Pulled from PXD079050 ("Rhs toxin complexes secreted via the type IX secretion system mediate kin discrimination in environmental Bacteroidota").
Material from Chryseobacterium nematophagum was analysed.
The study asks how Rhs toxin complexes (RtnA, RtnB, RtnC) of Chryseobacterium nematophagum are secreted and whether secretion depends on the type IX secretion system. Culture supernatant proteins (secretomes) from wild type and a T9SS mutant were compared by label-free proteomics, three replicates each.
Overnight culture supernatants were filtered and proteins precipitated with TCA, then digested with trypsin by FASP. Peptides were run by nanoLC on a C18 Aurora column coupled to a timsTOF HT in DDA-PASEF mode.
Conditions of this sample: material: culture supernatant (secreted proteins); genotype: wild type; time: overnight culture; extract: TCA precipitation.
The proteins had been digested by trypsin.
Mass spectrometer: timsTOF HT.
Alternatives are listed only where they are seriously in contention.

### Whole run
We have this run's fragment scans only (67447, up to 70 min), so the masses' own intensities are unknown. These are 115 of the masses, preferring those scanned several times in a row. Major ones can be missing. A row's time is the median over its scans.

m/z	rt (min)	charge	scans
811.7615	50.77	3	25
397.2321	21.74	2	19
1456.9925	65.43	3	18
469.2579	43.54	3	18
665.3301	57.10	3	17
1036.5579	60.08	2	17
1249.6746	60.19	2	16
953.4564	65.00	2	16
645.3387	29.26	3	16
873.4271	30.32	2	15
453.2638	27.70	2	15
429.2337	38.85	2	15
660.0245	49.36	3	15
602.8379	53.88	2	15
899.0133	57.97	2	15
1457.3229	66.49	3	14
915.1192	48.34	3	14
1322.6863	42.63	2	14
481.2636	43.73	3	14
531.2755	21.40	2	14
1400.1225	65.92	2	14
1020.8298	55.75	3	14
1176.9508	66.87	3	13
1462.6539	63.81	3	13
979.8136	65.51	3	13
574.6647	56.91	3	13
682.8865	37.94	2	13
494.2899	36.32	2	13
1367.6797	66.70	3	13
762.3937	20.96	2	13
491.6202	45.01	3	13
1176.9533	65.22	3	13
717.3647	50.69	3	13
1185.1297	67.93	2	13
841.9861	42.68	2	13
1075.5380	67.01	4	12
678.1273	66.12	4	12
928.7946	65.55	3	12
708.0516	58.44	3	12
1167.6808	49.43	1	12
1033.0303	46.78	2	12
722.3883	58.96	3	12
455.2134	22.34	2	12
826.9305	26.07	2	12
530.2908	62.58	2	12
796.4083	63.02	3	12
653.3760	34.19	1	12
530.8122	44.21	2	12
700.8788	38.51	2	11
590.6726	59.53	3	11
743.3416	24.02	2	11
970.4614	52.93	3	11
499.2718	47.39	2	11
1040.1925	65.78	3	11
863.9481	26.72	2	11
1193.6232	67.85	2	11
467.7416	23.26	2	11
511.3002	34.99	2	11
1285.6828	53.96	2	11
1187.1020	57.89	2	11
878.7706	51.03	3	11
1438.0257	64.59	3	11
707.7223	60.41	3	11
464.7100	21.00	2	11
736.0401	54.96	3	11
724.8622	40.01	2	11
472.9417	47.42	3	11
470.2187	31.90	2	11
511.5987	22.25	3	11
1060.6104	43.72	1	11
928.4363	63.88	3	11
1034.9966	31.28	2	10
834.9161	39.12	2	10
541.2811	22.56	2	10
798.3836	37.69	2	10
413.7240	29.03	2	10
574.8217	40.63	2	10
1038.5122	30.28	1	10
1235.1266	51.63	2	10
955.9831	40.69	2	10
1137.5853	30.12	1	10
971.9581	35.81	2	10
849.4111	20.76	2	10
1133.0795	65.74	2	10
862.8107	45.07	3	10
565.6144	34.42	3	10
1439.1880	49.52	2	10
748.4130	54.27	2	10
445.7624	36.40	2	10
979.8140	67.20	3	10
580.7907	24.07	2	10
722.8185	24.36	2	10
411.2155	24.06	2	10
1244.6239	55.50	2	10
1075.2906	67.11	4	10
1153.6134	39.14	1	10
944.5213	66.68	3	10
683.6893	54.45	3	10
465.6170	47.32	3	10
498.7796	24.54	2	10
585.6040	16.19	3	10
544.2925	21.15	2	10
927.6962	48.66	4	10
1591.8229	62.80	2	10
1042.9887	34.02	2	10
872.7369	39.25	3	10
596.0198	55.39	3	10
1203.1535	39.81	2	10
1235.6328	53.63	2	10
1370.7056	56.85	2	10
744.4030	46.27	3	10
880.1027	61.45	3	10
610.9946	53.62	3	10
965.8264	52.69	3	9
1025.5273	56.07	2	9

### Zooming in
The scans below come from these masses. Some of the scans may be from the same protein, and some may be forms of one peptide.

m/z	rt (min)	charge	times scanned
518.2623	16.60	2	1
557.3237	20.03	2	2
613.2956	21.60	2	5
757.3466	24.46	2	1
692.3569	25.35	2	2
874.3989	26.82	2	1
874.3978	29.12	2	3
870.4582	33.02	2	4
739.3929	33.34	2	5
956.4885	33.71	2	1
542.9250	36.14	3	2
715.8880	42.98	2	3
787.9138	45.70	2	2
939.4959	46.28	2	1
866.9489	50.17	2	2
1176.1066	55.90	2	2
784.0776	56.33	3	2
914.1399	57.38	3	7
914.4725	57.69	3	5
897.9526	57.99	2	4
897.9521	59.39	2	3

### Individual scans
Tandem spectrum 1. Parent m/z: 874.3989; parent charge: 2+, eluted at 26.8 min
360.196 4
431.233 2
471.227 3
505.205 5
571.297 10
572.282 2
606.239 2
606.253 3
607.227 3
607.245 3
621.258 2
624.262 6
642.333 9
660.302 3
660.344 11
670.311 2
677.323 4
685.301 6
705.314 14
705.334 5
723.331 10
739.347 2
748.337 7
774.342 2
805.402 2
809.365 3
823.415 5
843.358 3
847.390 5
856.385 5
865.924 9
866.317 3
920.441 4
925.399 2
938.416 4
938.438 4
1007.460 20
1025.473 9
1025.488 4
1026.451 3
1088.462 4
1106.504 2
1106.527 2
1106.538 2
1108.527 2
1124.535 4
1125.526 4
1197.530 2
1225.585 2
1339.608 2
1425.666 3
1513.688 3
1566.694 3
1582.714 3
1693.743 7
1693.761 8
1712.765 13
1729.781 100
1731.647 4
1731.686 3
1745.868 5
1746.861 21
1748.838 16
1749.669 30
Interpreted peaks: 360.196 (y3 +ANR), 431.233 (y4 +A), 660.344 (y7 +ATG), 823.415 (y8 +Y), 938.438 (y9 +D), 1025.473 (y10 +S), 1124.535 (y11 +V), 1225.585 (y12 +T), 1339.608 (y13 +N), 670.311 (y13(2+)), 1513.688 (y15 +SS), 624.262 (b6), 723.331 (b7 +V), 925.399 (b9 +SD), 1088.462 (b10 +Y), 471.227 (y5-NH3), 571.297 (y6-H2O), 572.282 (y6-NH3), 642.333 (y7-H2O), 805.402 (y8-H2O), 1007.460 (y10-H2O), 1106.527 (y11-H2O), 748.337 (y15-H2O(2+)), 1582.714 (y16-H2O), 505.205 (b5-H2O), 606.253 (b6-H2O), 607.227 (b6-NH3), 705.314 (b7-H2O)
Proposed peptide: FSSSNTVSDYATGAANR
Assignment confidence: 99%

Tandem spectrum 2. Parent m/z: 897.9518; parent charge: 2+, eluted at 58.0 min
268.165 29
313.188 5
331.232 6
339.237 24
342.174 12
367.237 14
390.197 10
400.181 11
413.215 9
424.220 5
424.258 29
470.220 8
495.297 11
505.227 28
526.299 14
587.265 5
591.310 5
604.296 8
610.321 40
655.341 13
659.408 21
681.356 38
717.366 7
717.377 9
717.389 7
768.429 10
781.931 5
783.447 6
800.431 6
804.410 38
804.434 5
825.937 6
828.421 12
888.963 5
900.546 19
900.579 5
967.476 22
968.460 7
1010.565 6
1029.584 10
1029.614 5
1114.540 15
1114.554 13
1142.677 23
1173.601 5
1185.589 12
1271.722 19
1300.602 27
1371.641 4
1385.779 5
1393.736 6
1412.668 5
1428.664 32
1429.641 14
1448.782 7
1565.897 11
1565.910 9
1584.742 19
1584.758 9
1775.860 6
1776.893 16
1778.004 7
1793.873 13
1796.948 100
Interpreted peaks: 390.197 (y3 +NEK), 505.227 (y4 +D), 604.296 (y5 +V), 717.377 (y6 +L), 804.410 (y7 +S), 967.476 (y8 +Y), 1114.540 (y9 +F), 1185.589 (y10 +A), 1300.602 (y11 +D), 495.297 (b6), 610.321 (b7 +D), 681.356 (b8 +A), 828.421 (b9 +F), 587.265 (y5-NH3), 1173.601 (b12-H2O), 800.431 (a9)
Proposed peptide: ALGVGPDAFYSLVDNEK
Assignment confidence: 99%

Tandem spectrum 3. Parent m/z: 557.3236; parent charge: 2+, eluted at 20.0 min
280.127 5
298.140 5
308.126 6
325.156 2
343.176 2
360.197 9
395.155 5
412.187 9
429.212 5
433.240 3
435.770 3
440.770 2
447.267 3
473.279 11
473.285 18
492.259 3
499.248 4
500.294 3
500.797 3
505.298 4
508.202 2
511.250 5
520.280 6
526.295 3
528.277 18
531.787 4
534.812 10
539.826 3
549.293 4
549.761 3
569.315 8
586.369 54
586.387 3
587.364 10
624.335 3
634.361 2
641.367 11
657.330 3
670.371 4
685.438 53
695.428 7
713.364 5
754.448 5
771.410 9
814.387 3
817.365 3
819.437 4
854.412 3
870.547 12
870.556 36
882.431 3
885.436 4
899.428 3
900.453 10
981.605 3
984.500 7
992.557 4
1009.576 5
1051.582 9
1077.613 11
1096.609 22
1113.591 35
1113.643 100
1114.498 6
Interpreted peaks: 360.197 (y3 +QGR), 473.285 (y4 +I), 586.369 (y5 +I), 685.438 (y6 +V), 429.212 (b4), 528.277 (b5 +V), 641.367 (b6 +I), 754.448 (b7 +I), 343.176 (y3-NH3), 412.187 (b4-NH3), 511.250 (b5-NH3), 624.335 (b6-NH3), 433.240 (b8-NH3(2+)), 1113.643 (p)
Proposed peptide: GNEKVIIQGR
Assignment confidence: 70%

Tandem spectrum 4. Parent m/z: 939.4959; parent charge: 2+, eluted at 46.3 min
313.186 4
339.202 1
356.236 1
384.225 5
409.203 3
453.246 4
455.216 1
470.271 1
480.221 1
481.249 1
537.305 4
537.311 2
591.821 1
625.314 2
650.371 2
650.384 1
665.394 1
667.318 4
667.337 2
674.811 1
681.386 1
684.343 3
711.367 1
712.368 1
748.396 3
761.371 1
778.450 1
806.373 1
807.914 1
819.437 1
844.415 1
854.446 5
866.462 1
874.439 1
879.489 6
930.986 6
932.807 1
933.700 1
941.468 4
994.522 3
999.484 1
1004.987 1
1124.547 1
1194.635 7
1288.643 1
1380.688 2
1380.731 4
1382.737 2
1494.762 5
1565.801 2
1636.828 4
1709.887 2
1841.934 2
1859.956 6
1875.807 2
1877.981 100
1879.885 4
Interpreted peaks: 409.203 (y3 +FDK), 537.305 (y4 +K), 650.384 (y5 +L), 778.450 (y7 +GA), 879.489 (y8 +T), 994.522 (y9 +D), 1194.635 (y11 +SI), 1380.731 (y12 +W), 1494.762 (y13 +N), 1565.801 (y14 +A), 1636.828 (y15 +A), 854.446 (y16(2+) +A), 313.186 (b4), 384.225 (b5 +A), 684.343 (b7 +NW), 999.484 (b10 +SID), 481.249 (b6-NH3), 667.318 (b7-NH3), 866.462 (b9-H2O), 930.986 (p-NH3(2+)), 1877.981 (p)
Proposed peptide: GIAAANWSIDTGALKFDK
Assignment confidence: 99%

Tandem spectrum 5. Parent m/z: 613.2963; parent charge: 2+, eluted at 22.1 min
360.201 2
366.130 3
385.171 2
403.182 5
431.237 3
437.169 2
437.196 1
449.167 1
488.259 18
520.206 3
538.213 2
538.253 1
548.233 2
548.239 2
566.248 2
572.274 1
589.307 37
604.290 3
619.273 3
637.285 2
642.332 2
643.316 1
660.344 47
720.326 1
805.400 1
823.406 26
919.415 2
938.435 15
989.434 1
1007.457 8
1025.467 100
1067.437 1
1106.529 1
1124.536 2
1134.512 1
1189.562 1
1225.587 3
Relative to scan 1, this peptide measures about 522.21 Da lighter. Recurring here: scan 1's y3, y4, y7, y8, y9, y10 and y11. Shifted by that mass: that scan's b9 to 403.182 (b4 here), b10 to 566.248 (b5 here).
Interpreted peaks: 360.201 (y3 +ANR), 431.237 (y4 +A), 488.259 (y5 +G), 589.307 (y6 +T), 660.344 (y7 +A), 823.406 (y8 +Y), 938.435 (y9 +D), 1025.467 (y10 +S), 1124.536 (y11 +V), 403.182 (b4), 566.248 (b5 +Y), 637.285 (b6 +A), 572.274 (y6-NH3), 642.332 (y7-H2O), 643.316 (y7-NH3), 805.400 (y8-H2O), 1007.457 (y10-H2O), 1106.529 (y11-H2O), 385.171 (b4-H2O), 548.233 (b5-H2O), 619.273 (b6-H2O), 720.326 (b7-H2O), 919.415 (b10-H2O), 538.253 (a5), 604.290 (p-H2O(2+)), 1225.587 (p), 366.130 (internal SDY), 437.169 (internal SDYA)
Proposed peptide: TVSDYATGAANR
Assignment confidence: 99%

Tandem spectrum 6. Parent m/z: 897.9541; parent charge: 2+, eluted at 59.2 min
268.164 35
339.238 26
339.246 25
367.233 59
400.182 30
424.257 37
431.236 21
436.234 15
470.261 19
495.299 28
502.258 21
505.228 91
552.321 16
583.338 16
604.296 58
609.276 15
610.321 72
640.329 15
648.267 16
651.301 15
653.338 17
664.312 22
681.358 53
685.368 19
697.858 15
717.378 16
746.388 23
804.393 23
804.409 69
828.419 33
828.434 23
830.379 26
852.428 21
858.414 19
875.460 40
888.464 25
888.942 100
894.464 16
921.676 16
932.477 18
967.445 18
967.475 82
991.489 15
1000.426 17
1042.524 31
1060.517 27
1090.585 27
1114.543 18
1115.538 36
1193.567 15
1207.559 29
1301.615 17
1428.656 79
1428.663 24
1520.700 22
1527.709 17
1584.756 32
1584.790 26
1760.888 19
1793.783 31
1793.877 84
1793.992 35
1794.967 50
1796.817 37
The same precursor as scan 2. Shared peaks include scan 2's b8, b9, y4, y5, y6, y7, y8 and y9.
Interpreted peaks: 505.228 (y4), 604.296 (y5 +V), 717.378 (y6 +L), 804.409 (y7 +S), 967.475 (y8 +Y), 1114.543 (y9 +F), 610.321 (b7), 681.358 (b8 +A), 828.419 (b9 +F), 991.489 (b10 +Y), 1060.517 (b11-H2O), 888.942 (p-H2O(2+))
Proposed peptide: ALGVGPDAFYSLVDNEK
Assignment confidence: 99%

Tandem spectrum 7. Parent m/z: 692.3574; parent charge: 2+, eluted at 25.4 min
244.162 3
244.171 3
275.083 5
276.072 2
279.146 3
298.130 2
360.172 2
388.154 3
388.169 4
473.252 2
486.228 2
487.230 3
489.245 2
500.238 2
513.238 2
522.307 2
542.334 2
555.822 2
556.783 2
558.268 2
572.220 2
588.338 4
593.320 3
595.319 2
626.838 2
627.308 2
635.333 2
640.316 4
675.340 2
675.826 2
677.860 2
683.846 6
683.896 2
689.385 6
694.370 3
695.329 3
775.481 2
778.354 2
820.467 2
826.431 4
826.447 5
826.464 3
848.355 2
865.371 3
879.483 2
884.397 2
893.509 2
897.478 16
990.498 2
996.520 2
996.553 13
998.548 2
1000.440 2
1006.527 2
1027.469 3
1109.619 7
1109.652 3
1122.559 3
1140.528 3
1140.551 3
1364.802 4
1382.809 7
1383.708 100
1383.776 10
Interpreted peaks: 244.162 (y2 +PK), 588.338 (y6), 689.385 (y7 +T), 826.447 (y8 +H), 897.478 (y9 +A), 996.553 (y10 +V), 1109.619 (y11 +L), 635.333 (y12(2+) +C(+57.02)), 275.083 (b2 +NC(+57.02)), 388.169 (b3 +L), 487.230 (b4 +V), 558.268 (b5 +A), 695.329 (b6 +H), 1027.469 (b10), 1140.551 (b11 +L), 879.483 (y9-H2O), 778.354 (b7-H2O), 360.172 (a3), 683.846 (p-NH3(2+)), 1383.708 (p)
Proposed peptide: NC(+57.02)LVAHTSGSLPK
Assignment confidence: 99%

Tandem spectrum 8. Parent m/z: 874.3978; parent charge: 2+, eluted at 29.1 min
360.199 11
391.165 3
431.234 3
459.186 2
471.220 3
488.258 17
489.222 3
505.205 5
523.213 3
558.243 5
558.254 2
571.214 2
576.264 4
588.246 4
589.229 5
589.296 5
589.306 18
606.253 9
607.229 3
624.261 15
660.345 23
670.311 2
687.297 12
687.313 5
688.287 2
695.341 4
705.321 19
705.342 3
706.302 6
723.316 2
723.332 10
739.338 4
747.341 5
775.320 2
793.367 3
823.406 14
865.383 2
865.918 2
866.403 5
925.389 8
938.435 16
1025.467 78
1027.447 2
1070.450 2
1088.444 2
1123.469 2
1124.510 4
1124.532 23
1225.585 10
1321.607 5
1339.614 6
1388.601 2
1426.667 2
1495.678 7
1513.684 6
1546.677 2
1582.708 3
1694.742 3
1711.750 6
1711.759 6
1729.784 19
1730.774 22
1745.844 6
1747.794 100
Same precursor as scan 1, but 2 min later. Shared peaks include that scan's y8, y9, y10, y11, y12, y13, y13(2+) and y15.
Interpreted peaks: 360.199 (y3 +ANR), 431.234 (y4 +A), 488.258 (y5 +G), 589.306 (y6 +T), 660.345 (y7 +A), 823.406 (y8 +Y), 938.435 (y9 +D), 1025.467 (y10 +S), 1124.532 (y11 +V), 1225.585 (y12 +T), 1339.614 (y13 +N), 670.311 (y13(2+)), 1426.667 (y14 +S), 1513.684 (y15 +S), 523.213 (b5), 624.261 (b6 +T), 723.332 (b7 +V), 925.389 (b9 +SD), 1088.444 (b10 +Y), 1388.601 (b14), 1321.607 (y13-H2O), 1495.678 (y15-H2O), 1582.708 (y16-H2O), 391.165 (b4-H2O), 505.205 (b5-H2O), 606.253 (b6-H2O), 607.229 (b6-NH3), 705.321 (b7-H2O), 706.302 (b7-NH3), 1070.450 (b10-H2O), 695.341 (a7), 865.383 (p-H2O(2+)), 1747.794 (p)
Proposed peptide: FSSSNTVSDYATGAANR
Assignment confidence: 99%

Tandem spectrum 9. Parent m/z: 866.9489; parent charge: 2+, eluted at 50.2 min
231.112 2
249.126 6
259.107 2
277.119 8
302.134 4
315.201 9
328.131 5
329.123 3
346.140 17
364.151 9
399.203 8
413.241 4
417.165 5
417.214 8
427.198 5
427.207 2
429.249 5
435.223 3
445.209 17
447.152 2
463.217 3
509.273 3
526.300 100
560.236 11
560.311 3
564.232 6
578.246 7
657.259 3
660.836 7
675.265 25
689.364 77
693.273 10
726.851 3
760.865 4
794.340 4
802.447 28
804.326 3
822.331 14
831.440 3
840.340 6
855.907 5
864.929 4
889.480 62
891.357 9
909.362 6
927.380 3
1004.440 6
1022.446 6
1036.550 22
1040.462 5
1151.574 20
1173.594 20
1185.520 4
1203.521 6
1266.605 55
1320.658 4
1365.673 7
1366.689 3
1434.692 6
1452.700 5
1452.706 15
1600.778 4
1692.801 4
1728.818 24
Interpreted peaks: 399.203 (y3 +HDK), 1173.594 (y10), 1320.658 (y11 +F), 660.836 (y11(2+)), 413.241 (b4), 560.311 (b5 +F)
Proposed peptide: EGLLFEGQAIYLHDK
Assignment confidence: 55%
Alternative assignments: EGLFLEGQAIYLHDK (15%)

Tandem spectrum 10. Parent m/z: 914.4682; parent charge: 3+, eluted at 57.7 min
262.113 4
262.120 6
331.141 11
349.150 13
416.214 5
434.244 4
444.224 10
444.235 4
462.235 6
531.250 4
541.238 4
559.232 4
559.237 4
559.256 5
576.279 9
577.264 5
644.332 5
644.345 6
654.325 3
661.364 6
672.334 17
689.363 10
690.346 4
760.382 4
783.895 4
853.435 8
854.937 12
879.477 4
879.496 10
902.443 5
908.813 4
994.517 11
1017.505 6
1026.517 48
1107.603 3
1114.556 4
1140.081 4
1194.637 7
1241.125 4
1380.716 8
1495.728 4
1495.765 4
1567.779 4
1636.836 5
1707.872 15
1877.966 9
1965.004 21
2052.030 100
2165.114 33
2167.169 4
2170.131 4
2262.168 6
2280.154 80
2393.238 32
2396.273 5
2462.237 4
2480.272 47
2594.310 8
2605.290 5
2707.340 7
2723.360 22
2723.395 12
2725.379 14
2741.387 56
Interpreted peaks: 879.496 (y8), 994.517 (y9 +D), 1107.603 (y10 +I), 1194.637 (y11 +S), 1380.716 (y12 +W), 1636.836 (y15 +AAN), 1707.872 (y16 +A), 1877.966 (y18 +GI), 1965.004 (y19 +S), 2052.030 (y20 +S), 1026.517 (y20(2+)), 2165.114 (y21 +I), 1140.081 (y22(2+) +N), 262.120 (b2 +FN), 349.150 (b3 +S), 462.235 (b4 +I), 576.279 (b5 +N), 689.363 (b6 +I), 2594.310 (b25), 1017.505 (y20-H2O(2+)), 2262.168 (y22-NH3), 331.141 (b3-H2O), 444.224 (b4-H2O), 559.256 (b5-NH3), 672.334 (b6-NH3), 902.443 (b9-H2O), 2462.237 (b24-NH3), 661.364 (a6)
Proposed peptide: FNSINISSGIAAANWSIDTGALKFDK isolated at M+1
Assignment confidence: 70%
Alternative assignments: FNSIN(+0.98)ISSGIAAANWSIDTGALKFDK (20%)

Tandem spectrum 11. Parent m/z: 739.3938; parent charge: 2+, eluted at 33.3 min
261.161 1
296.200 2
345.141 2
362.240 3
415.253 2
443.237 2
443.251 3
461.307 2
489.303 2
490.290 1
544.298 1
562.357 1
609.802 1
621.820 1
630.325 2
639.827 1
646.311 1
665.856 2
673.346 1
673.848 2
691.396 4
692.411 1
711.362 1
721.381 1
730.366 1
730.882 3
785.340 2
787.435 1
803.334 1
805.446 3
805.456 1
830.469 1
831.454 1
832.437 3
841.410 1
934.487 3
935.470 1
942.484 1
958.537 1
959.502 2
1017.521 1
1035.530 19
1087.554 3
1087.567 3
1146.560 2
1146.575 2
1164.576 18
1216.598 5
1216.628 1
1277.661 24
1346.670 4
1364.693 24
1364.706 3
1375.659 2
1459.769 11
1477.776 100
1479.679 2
Interpreted peaks: 362.240 (y3 +SKK), 461.307 (y4 +V), 562.357 (y5 +T), 691.396 (y6 +E), 805.446 (y7 +N), 934.487 (y8 +E), 1035.530 (y9 +T), 1164.576 (y10 +E), 1277.661 (y11 +I), 1364.693 (y12 +S), 443.251 (b4), 544.298 (b5 +T), 673.346 (b6 +E), 787.435 (y7-H2O), 1017.521 (y9-H2O), 1146.560 (y10-H2O), 630.325 (y11-H2O(2+)), 1346.670 (y12-H2O), 673.848 (y12-H2O(2+)), 296.200 (b3-H2O), 415.253 (a4), 730.882 (p-NH3(2+)), 1477.776 (p), 345.141 (internal TEN)
Proposed peptide: ISIETENETVSKK
Assignment confidence: 99%

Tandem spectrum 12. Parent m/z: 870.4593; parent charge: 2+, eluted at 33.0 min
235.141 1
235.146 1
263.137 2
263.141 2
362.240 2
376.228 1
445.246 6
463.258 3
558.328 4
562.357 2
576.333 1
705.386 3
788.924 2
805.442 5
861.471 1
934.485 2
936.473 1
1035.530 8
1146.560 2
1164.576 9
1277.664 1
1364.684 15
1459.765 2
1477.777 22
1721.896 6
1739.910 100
Relative to scan 11, this peptide measures about 262.13 Da heavier. The peaks in common include scan 11's y3, y5, y7, y8, y9, y10, y11 and y12. Moved by the same mass: scan 11's b4 to 705.386 (b6 here).
Interpreted peaks: 362.240 (y3 +SKK), 562.357 (y5 +TV), 805.442 (y7 +NE), 934.485 (y8 +E), 1035.530 (y9 +T), 1164.576 (y10 +E), 1277.664 (y11 +I), 1364.684 (y12 +S), 1477.777 (y13 +I), 788.924 (y14(2+) +V), 263.137 (b2 +YV), 376.228 (b3 +I), 463.258 (b4 +S), 576.333 (b5 +I), 705.386 (b6 +E), 1146.560 (y10-H2O), 1459.765 (y13-H2O), 445.246 (b4-H2O), 558.328 (b5-H2O), 235.146 (a2), 1739.910 (p)
Proposed peptide: YVISIETENETVSKK
Assignment confidence: 99%

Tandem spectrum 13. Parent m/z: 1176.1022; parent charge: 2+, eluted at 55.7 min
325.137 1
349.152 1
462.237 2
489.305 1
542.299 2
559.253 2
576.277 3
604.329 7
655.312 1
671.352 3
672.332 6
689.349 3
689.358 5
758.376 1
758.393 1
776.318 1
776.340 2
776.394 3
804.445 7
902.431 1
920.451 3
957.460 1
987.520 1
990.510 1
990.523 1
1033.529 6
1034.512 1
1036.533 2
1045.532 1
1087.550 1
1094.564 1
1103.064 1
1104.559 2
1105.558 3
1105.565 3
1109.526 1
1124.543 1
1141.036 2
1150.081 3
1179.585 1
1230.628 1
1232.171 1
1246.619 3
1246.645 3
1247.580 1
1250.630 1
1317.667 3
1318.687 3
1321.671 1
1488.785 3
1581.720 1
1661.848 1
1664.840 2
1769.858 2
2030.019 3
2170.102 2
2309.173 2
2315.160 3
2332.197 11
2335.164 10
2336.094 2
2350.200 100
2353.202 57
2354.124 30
Interpreted peaks: 489.305 (y5), 604.329 (y6 +D), 804.445 (y8 +SI), 990.523 (y9 +W), 1317.667 (y13), 1661.848 (y17), 349.152 (b3 +FNS), 462.237 (b4 +I), 576.277 (b5 +N), 689.358 (b6 +I), 776.394 (b7 +S), 920.451 (b9 +SG), 1033.529 (b10 +I), 1104.559 (b11 +A), 1246.645 (b13 +AA), 1036.533 (y21-NH3(2+)), 559.253 (b5-NH3), 671.352 (b6-H2O), 672.332 (b6-NH3), 758.376 (b7-H2O), 902.431 (b9-H2O), 1087.550 (b11-NH3), 2350.200 (p), 1105.558 (b11 iso1), 1105.565 (b11 iso1)
Proposed peptide: FNSINISSGIAAANWSIDTGALK isolated at M+1
Assignment confidence: 55%
Alternative assignments: FNSINISSGIAAAN(+0.98)WSIDTGALK (25%)

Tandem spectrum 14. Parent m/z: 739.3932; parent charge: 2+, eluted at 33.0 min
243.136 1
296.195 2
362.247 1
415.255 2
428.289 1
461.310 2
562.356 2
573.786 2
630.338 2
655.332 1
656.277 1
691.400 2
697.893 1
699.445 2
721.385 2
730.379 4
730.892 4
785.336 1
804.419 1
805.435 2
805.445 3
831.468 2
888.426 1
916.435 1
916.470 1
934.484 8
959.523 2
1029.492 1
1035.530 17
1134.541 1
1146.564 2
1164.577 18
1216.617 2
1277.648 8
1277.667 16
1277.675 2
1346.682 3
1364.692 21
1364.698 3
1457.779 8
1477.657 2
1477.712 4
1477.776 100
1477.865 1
Same precursor as scan 11 and at about the same time. Shared peaks include that scan's y5, y6, y7, y8, y9, y10, y11 and y12.
Interpreted peaks: 461.310 (y4), 562.356 (y5 +T), 691.400 (y6 +E), 805.445 (y7 +N), 934.484 (y8 +E), 1035.530 (y9 +T), 1164.577 (y10 +E), 1277.667 (y11 +I), 1364.692 (y12 +S), 916.435 (b8), 916.470 (y8-H2O), 1146.564 (y10-H2O), 573.786 (y10-H2O(2+)), 630.338 (y11-H2O(2+)), 1346.682 (y12-H2O), 296.195 (b3-H2O), 655.332 (b6-H2O), 730.379 (p-H2O(2+)), 730.892 (p-NH3(2+)), 1477.776 (p), 243.136 (internal IE)
Proposed peptide: ISIETENETVSKK
Assignment confidence: 99%

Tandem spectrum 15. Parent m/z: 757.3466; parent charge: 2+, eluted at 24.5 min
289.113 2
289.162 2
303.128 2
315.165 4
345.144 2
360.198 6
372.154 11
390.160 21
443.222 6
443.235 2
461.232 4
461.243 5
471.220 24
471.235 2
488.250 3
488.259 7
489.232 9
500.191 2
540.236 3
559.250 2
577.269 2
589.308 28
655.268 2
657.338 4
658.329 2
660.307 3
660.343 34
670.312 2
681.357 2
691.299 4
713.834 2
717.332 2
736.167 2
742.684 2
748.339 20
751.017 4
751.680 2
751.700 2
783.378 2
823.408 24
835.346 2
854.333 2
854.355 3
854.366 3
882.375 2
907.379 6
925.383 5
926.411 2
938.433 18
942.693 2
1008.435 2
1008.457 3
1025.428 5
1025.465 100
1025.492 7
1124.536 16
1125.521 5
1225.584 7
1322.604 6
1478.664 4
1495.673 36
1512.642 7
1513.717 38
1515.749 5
Compared with scan 8, the neutral mass is about 234.10 Da lighter. Shared peaks include scan 8's y6, y7, y8, y9, y10, y11, y12 and y13(2+). Shifted by that mass: scan 8's b5 to 289.113 (b3 here), b6 to 390.160 (b4 here), b7 to 489.232 (b5 here), b9 to 691.299 (b7 here), b10 to 854.355 (b8 here).
Interpreted peaks: 289.162 (y2 +NR), 360.198 (y3 +A), 488.259 (y5 +GA), 589.308 (y6 +T), 660.343 (y7 +A), 823.408 (y8 +Y), 938.433 (y9 +D), 1025.465 (y10 +S), 1124.536 (y11 +V), 1225.584 (y12 +T), 670.312 (y13(2+) +N), 713.834 (y14(2+) +S), 289.113 (b3 +SSN), 390.160 (b4 +T), 489.232 (b5 +V), 691.299 (b7 +SD), 854.355 (b8 +Y), 925.383 (b9 +A), 471.235 (y5-NH3), 1322.604 (y13-NH3), 372.154 (b4-H2O), 471.220 (b5-H2O), 907.379 (b9-H2O), 1008.435 (b10-H2O), 748.339 (p-H2O(2+)), 303.128 (internal SNT), 315.165 (internal NTV)
Proposed peptide: SSNTVSDYATGAANR
Assignment confidence: 99%

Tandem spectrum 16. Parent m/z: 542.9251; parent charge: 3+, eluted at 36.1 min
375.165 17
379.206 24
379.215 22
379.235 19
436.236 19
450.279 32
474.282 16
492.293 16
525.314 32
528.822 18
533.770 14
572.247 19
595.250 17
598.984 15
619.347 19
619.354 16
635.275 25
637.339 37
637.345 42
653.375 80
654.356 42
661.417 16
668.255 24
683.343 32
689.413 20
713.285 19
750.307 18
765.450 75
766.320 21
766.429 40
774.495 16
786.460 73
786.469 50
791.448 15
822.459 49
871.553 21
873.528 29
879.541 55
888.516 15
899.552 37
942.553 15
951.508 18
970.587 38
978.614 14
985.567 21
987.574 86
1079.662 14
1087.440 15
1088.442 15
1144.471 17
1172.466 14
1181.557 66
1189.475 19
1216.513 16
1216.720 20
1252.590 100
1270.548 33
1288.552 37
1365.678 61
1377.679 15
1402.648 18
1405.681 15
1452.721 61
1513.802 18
Interpreted peaks: 474.282 (y3 +WLR), 637.345 (y4 +Y), 765.450 (y5 +K), 822.459 (y6 +G), 951.508 (y7 +E), 533.770 (y8(2+) +N(+0.98)), 1181.557 (y9 +D), 1252.590 (y10 +A), 1365.678 (y11 +L), 683.343 (y11(2+)), 375.165 (b3 +M(+15.99)NL)
Proposed peptide: M(+15.99)NLADN(+0.98)EGKYWLR
Assignment confidence: 98%

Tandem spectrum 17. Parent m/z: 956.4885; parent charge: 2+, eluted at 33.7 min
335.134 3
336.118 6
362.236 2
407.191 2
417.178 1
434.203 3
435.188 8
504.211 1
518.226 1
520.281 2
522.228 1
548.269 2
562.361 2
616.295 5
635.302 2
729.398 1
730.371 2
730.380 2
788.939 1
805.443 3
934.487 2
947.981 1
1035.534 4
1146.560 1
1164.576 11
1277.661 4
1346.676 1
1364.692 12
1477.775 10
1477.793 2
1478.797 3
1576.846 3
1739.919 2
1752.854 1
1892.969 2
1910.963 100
Relative to scan 12, this peptide measures about 172.06 Da heavier. Recurring here: that scan's y5, y7, y8, y9, y10, y11, y12 and y13. Shifted by that mass: scan 12's b2 to 435.188 (b4 here), b4 to 635.302 (b6 here).
Interpreted peaks: 362.236 (y3 +SKK), 562.361 (y5 +TV), 805.443 (y7 +NE), 934.487 (y8 +E), 1035.534 (y9 +T), 1164.576 (y10 +E), 1277.661 (y11 +I), 1364.692 (y12 +S), 1477.775 (y13 +I), 1576.846 (y14 +V), 1739.919 (y15 +Y), 336.118 (b3 +GN(+0.98)Y), 435.188 (b4 +V), 548.269 (b5 +I), 635.302 (b6 +S), 1146.560 (y10-H2O), 1346.676 (y12-H2O), 417.178 (b4-H2O), 730.380 (b7-H2O), 407.191 (a4), 520.281 (a5)
Proposed peptide: GN(+0.98)YVISIETENETVSKK
Assignment confidence: 95%

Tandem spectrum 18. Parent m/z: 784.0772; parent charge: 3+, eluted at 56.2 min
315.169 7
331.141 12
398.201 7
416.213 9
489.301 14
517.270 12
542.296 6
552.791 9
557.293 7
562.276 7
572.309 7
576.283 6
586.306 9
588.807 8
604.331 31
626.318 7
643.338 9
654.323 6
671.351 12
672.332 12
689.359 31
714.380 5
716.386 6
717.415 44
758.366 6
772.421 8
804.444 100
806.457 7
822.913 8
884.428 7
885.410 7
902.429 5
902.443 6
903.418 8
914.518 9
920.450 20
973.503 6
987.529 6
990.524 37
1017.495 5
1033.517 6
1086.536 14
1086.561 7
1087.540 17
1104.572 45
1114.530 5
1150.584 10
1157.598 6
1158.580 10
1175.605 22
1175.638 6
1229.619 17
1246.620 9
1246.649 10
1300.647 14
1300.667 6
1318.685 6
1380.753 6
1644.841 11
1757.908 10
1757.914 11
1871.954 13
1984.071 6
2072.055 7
Interpreted peaks: 489.301 (y5), 604.331 (y6 +D), 717.415 (y7 +I), 804.444 (y8 +S), 990.524 (y9 +W), 552.791 (y10(2+) +N), 576.283 (b5), 689.359 (b6 +I), 920.450 (b9 +SSG), 1033.517 (b10 +I), 1104.572 (b11 +A), 1175.605 (b12 +A), 1246.649 (b13 +A), 973.503 (y9-NH3), 1300.647 (y13-NH3), 1644.841 (y17-NH3), 822.913 (y17-NH3(2+)), 1757.908 (y18-NH3), 1871.954 (y19-NH3), 1984.071 (y20-H2O), 2072.055 (y21-NH3), 331.141 (b3-H2O), 671.351 (b6-H2O), 672.332 (b6-NH3), 902.443 (b9-H2O), 903.418 (b9-NH3), 1086.561 (b11-H2O), 1087.540 (b11-NH3), 1157.598 (b12-H2O), 1158.580 (b12-NH3), 1229.619 (b13-NH3), 315.169 (internal NSI)
Proposed peptide: FNSINISSGIAAANWSIDTGALK
Assignment confidence: 99%

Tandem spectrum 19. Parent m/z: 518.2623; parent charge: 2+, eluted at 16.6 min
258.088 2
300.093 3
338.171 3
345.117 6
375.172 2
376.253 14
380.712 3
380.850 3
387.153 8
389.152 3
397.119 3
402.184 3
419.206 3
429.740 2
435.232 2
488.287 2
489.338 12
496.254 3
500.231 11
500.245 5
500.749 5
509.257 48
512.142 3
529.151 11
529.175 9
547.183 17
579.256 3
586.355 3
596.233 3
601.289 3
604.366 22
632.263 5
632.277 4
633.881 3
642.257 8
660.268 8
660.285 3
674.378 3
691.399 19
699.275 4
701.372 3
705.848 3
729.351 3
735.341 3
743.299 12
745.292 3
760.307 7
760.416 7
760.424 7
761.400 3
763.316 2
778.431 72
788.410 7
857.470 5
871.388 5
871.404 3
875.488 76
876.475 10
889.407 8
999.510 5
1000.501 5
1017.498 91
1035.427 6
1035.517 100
Interpreted peaks: no assignments
Proposed peptide: unassigned

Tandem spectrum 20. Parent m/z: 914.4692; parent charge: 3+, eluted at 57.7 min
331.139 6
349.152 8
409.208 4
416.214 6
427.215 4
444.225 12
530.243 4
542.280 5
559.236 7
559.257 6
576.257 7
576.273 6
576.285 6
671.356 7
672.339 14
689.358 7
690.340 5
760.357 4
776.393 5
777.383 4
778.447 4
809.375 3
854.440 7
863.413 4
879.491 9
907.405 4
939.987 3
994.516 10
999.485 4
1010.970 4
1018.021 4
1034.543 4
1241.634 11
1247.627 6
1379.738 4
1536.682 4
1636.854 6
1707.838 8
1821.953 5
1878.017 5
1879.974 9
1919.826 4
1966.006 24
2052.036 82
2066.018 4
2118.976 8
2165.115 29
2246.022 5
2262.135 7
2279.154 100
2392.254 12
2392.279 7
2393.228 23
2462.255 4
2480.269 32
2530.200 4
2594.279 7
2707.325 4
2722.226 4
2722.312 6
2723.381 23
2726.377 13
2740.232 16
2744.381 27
Interpreted peaks: 409.208 (y3 +FDK), 778.447 (y7), 879.491 (y8 +T), 994.516 (y9 +D), 1636.854 (y15), 1707.838 (y16 +A), 854.440 (y16(2+)), 2052.036 (y20), 2165.115 (y21 +I), 2279.154 (y22 +N), 2392.254 (y23 +I), 349.152 (b3 +FNS), 576.273 (b5 +IN), 689.358 (b6 +I), 776.393 (b7 +S), 863.413 (b8 +S), 2594.279 (b25), 1018.021 (y20-NH3(2+)), 2262.135 (y22-NH3), 331.139 (b3-H2O), 444.225 (b4-H2O), 559.257 (b5-NH3), 671.356 (b6-H2O), 672.339 (b6-NH3), 2462.255 (b24-NH3)
Proposed peptide: FNSINISSGIAAANWSIDTGALKFDK isolated at M+1
Assignment confidence: 60%

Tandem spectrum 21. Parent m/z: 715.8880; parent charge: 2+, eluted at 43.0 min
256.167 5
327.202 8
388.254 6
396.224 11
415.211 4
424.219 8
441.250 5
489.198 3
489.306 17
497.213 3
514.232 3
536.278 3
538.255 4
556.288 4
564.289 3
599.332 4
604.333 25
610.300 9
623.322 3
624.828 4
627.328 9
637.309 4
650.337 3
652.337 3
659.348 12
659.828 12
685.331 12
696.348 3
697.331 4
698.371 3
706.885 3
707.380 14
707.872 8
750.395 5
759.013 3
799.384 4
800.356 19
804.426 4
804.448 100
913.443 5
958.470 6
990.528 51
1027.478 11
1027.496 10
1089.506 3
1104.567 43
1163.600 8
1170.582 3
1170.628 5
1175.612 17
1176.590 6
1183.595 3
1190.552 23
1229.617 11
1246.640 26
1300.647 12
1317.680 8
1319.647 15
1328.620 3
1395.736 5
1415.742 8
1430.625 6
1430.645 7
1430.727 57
Relative to scan 18, the neutral mass is about 919.45 Da lighter. Recurring here: that scan's y5, y6, y8 and y9. Moved by the same mass: that scan's b13 to 327.202 (b4 here).
Interpreted peaks: 388.254 (y4), 489.306 (y5 +T), 604.333 (y6 +D), 804.448 (y8 +SI), 990.528 (y9 +W), 1104.567 (y10 +N), 1175.612 (y11 +A), 1246.640 (y12 +A), 1317.680 (y13 +A), 659.348 (y13(2+)), 256.167 (b3 +IAA), 327.202 (b4 +A), 441.250 (b5 +N), 627.328 (b6 +W), 1229.617 (y12-NH3), 1300.647 (y13-NH3), 650.337 (y13-H2O(2+)), 424.219 (b5-NH3), 610.300 (b6-NH3), 696.348 (b7-H2O), 697.331 (b7-NH3), 599.332 (a6), 706.885 (p-H2O(2+)), 707.380 (p-NH3(2+))
Proposed peptide: IAAANWSIDTGALK
Assignment confidence: 99%

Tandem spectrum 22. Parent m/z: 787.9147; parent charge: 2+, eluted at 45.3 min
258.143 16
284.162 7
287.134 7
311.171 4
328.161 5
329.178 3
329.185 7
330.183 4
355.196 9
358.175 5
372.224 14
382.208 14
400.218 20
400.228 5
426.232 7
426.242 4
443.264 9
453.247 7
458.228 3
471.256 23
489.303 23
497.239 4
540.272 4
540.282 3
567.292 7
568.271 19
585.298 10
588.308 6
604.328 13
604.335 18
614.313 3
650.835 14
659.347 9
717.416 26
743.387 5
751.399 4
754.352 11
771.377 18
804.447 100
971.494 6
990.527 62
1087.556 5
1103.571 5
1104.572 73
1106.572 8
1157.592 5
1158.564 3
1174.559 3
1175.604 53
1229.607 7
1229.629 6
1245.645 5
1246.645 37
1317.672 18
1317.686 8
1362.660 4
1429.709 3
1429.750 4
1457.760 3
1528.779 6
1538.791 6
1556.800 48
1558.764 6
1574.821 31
Relative to scan 21, the neutral mass is about 144.05 Da heavier. Shared peaks include scan 21's y6, y8, y9, y10, y11, y12, y13 and y13(2+). Moved by the same mass: that scan's b3 to 400.218 (b5 here), b4 to 471.256 (b6 here), b5 to 585.298 (b7 here), b6 to 771.377 (b8 here).
Interpreted peaks: 489.303 (y5), 604.328 (y6 +D), 717.416 (y7 +I), 804.447 (y8 +S), 990.527 (y9 +W), 1104.572 (y10 +N), 1175.604 (y11 +A), 588.308 (y11(2+)), 1246.645 (y12 +A), 1317.686 (y13 +A), 659.347 (y13(2+)), 258.143 (b3 +SGI), 329.185 (b4 +A), 400.218 (b5 +A), 471.256 (b6 +A), 585.298 (b7 +N), 771.377 (b8 +W), 971.494 (b10 +SI), 1087.556 (y10-NH3), 1157.592 (y11-H2O), 1158.564 (y11-NH3), 1229.607 (y12-NH3), 650.835 (y13-NH3(2+)), 311.171 (b4-H2O), 382.208 (b5-H2O), 453.247 (b6-H2O), 567.292 (b7-H2O), 568.271 (b7-NH3), 754.352 (b8-NH3), 372.224 (a5), 443.264 (a6), 743.387 (a8), 1574.821 (p), 328.161 (internal AAAN)
Proposed peptide: SGIAAANWSIDTGALK
Assignment confidence: 99%

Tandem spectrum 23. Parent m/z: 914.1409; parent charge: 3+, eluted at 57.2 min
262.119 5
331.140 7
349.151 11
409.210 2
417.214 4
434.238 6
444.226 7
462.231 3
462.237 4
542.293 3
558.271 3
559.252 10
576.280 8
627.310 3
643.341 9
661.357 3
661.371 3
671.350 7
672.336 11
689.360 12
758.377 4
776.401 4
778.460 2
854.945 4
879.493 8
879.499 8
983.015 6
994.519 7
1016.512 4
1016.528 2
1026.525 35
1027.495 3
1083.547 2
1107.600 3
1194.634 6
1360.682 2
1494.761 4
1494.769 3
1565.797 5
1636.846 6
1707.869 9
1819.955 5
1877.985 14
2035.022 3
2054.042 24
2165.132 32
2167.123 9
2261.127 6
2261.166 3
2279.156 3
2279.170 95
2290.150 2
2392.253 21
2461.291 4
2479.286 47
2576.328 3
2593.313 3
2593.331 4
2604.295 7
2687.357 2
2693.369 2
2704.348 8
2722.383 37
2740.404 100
Relative to scan 18, the neutral mass is about 390.19 Da heavier. Shared peaks include scan 18's b5 and b6. Moved by the same mass: that scan's y5 to 879.493 (y8 here), y6 to 994.519 (y9 here), y7 to 1107.600 (y10 here), y8 to 1194.634 (y11 here).
Interpreted peaks: 409.210 (y3 +FDK), 778.460 (y7), 879.493 (y8 +T), 994.519 (y9 +D), 1107.600 (y10 +I), 1194.634 (y11 +S), 1494.761 (y13 +NW), 1565.797 (y14 +A), 1636.846 (y15 +A), 1707.869 (y16 +A), 1877.985 (y18 +GI), 983.015 (y19(2+) +S), 1026.525 (y20(2+) +S), 2165.132 (y21 +I), 2279.170 (y22 +N), 2392.253 (y23 +I), 2593.331 (y25 +NS), 262.119 (b2 +FN), 349.151 (b3 +S), 462.237 (b4 +I), 576.280 (b5 +N), 689.360 (b6 +I), 776.401 (b7 +S), 1360.682 (b14), 2479.286 (b24), 2035.022 (y20-NH3), 2261.166 (y22-H2O), 331.140 (b3-H2O), 444.226 (b4-H2O), 558.271 (b5-H2O), 559.252 (b5-NH3), 671.350 (b6-H2O), 672.336 (b6-NH3), 758.377 (b7-H2O), 1016.512 (b10-NH3), 2461.291 (b24-H2O), 434.238 (a4), 661.371 (a6), 2740.404 (p)
Proposed peptide: FNSINISSGIAAANWSIDTGALKFDK
Assignment confidence: 99%

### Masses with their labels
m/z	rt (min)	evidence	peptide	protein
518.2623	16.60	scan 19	not assigned	-
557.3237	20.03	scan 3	GNEKVIIQGR (uncertain)	a variant or close relative of T9SS C-terminal target domain-containing protein (A0A3M7LFJ5), if the peptide is right
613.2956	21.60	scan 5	TVSDYATGAANR	T9SS C-terminal target domain-containing protein (A0A3M7LFJ5)
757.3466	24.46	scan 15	SSNTVSDYATGAANR	T9SS C-terminal target domain-containing protein (A0A3M7LFJ5)
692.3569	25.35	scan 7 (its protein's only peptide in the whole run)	NC(+57.02)LVAHTSGSLPK	DUF2520 domain-containing protein (A0A3M7LFB7) (rests on one peptide)
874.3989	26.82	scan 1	FSSSNTVSDYATGAANR	T9SS C-terminal target domain-containing protein (A0A3M7LFJ5)
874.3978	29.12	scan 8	FSSSNTVSDYATGAANR	T9SS C-terminal target domain-containing protein (A0A3M7LFJ5)
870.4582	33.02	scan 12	YVISIETENETVSKK	T9SS C-terminal target domain-containing protein (A0A3M7L9H3)
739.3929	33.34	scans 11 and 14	ISIETENETVSKK	T9SS C-terminal target domain-containing protein (A0A3M7L9H3)
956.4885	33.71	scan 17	GN(+0.98)YVISIETENETVSKK	T9SS C-terminal target domain-containing protein (A0A3M7L9H3)
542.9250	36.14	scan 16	M(+15.99)NLADN(+0.98)EGKYWLR	a variant or close relative of T9SS C-terminal target domain-containing protein (A0A3M7LFJ5)
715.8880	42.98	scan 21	IAAANWSIDTGALK	T9SS C-terminal target domain-containing protein (A0A3M7LFJ5)
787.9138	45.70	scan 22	SGIAAANWSIDTGALK	T9SS C-terminal target domain-containing protein (A0A3M7LFJ5)
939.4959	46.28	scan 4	GIAAANWSIDTGALKFDK	T9SS C-terminal target domain-containing protein (A0A3M7LFJ5)
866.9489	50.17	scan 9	EGLLFEGQAIYLHDK (uncertain)	-
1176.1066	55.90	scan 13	FNSINISSGIAAANWSIDTGALK isolated at M+1 (uncertain)	T9SS C-terminal target domain-containing protein (A0A3M7LFJ5), if the peptide is right
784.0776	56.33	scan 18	FNSINISSGIAAANWSIDTGALK	T9SS C-terminal target domain-containing protein (A0A3M7LFJ5)
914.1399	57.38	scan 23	FNSINISSGIAAANWSIDTGALKFDK	T9SS C-terminal target domain-containing protein (A0A3M7LFJ5)
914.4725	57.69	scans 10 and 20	FNSINISSGIAAANWSIDTGALKFDK isolated at M+1 (uncertain)	T9SS C-terminal target domain-containing protein (A0A3M7LFJ5)
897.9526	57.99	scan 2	ALGVGPDAFYSLVDNEK	a variant or close relative of T9SS C-terminal target domain-containing protein (A0A3M7LFJ5)
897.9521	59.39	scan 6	ALGVGPDAFYSLVDNEK	a variant or close relative of T9SS C-terminal target domain-containing protein (A0A3M7LFJ5)

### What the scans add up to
- Scans 1, 2, 4, 5, 6, 8, 10, 15, 16, 18, 21, 22 and 23: 10 peptides of T9SS C-terminal target domain-containing protein (D1632_04965, A0A3M7LFJ5) or of its close relatives. Scans 3, 13 and 20 may belong here too.
- Scans 11, 12, 14 and 17: 3 peptides of T9SS C-terminal target domain-containing protein (D1632_13610, A0A3M7L9H3). These scans cover residues 259-275 of its 278 residues.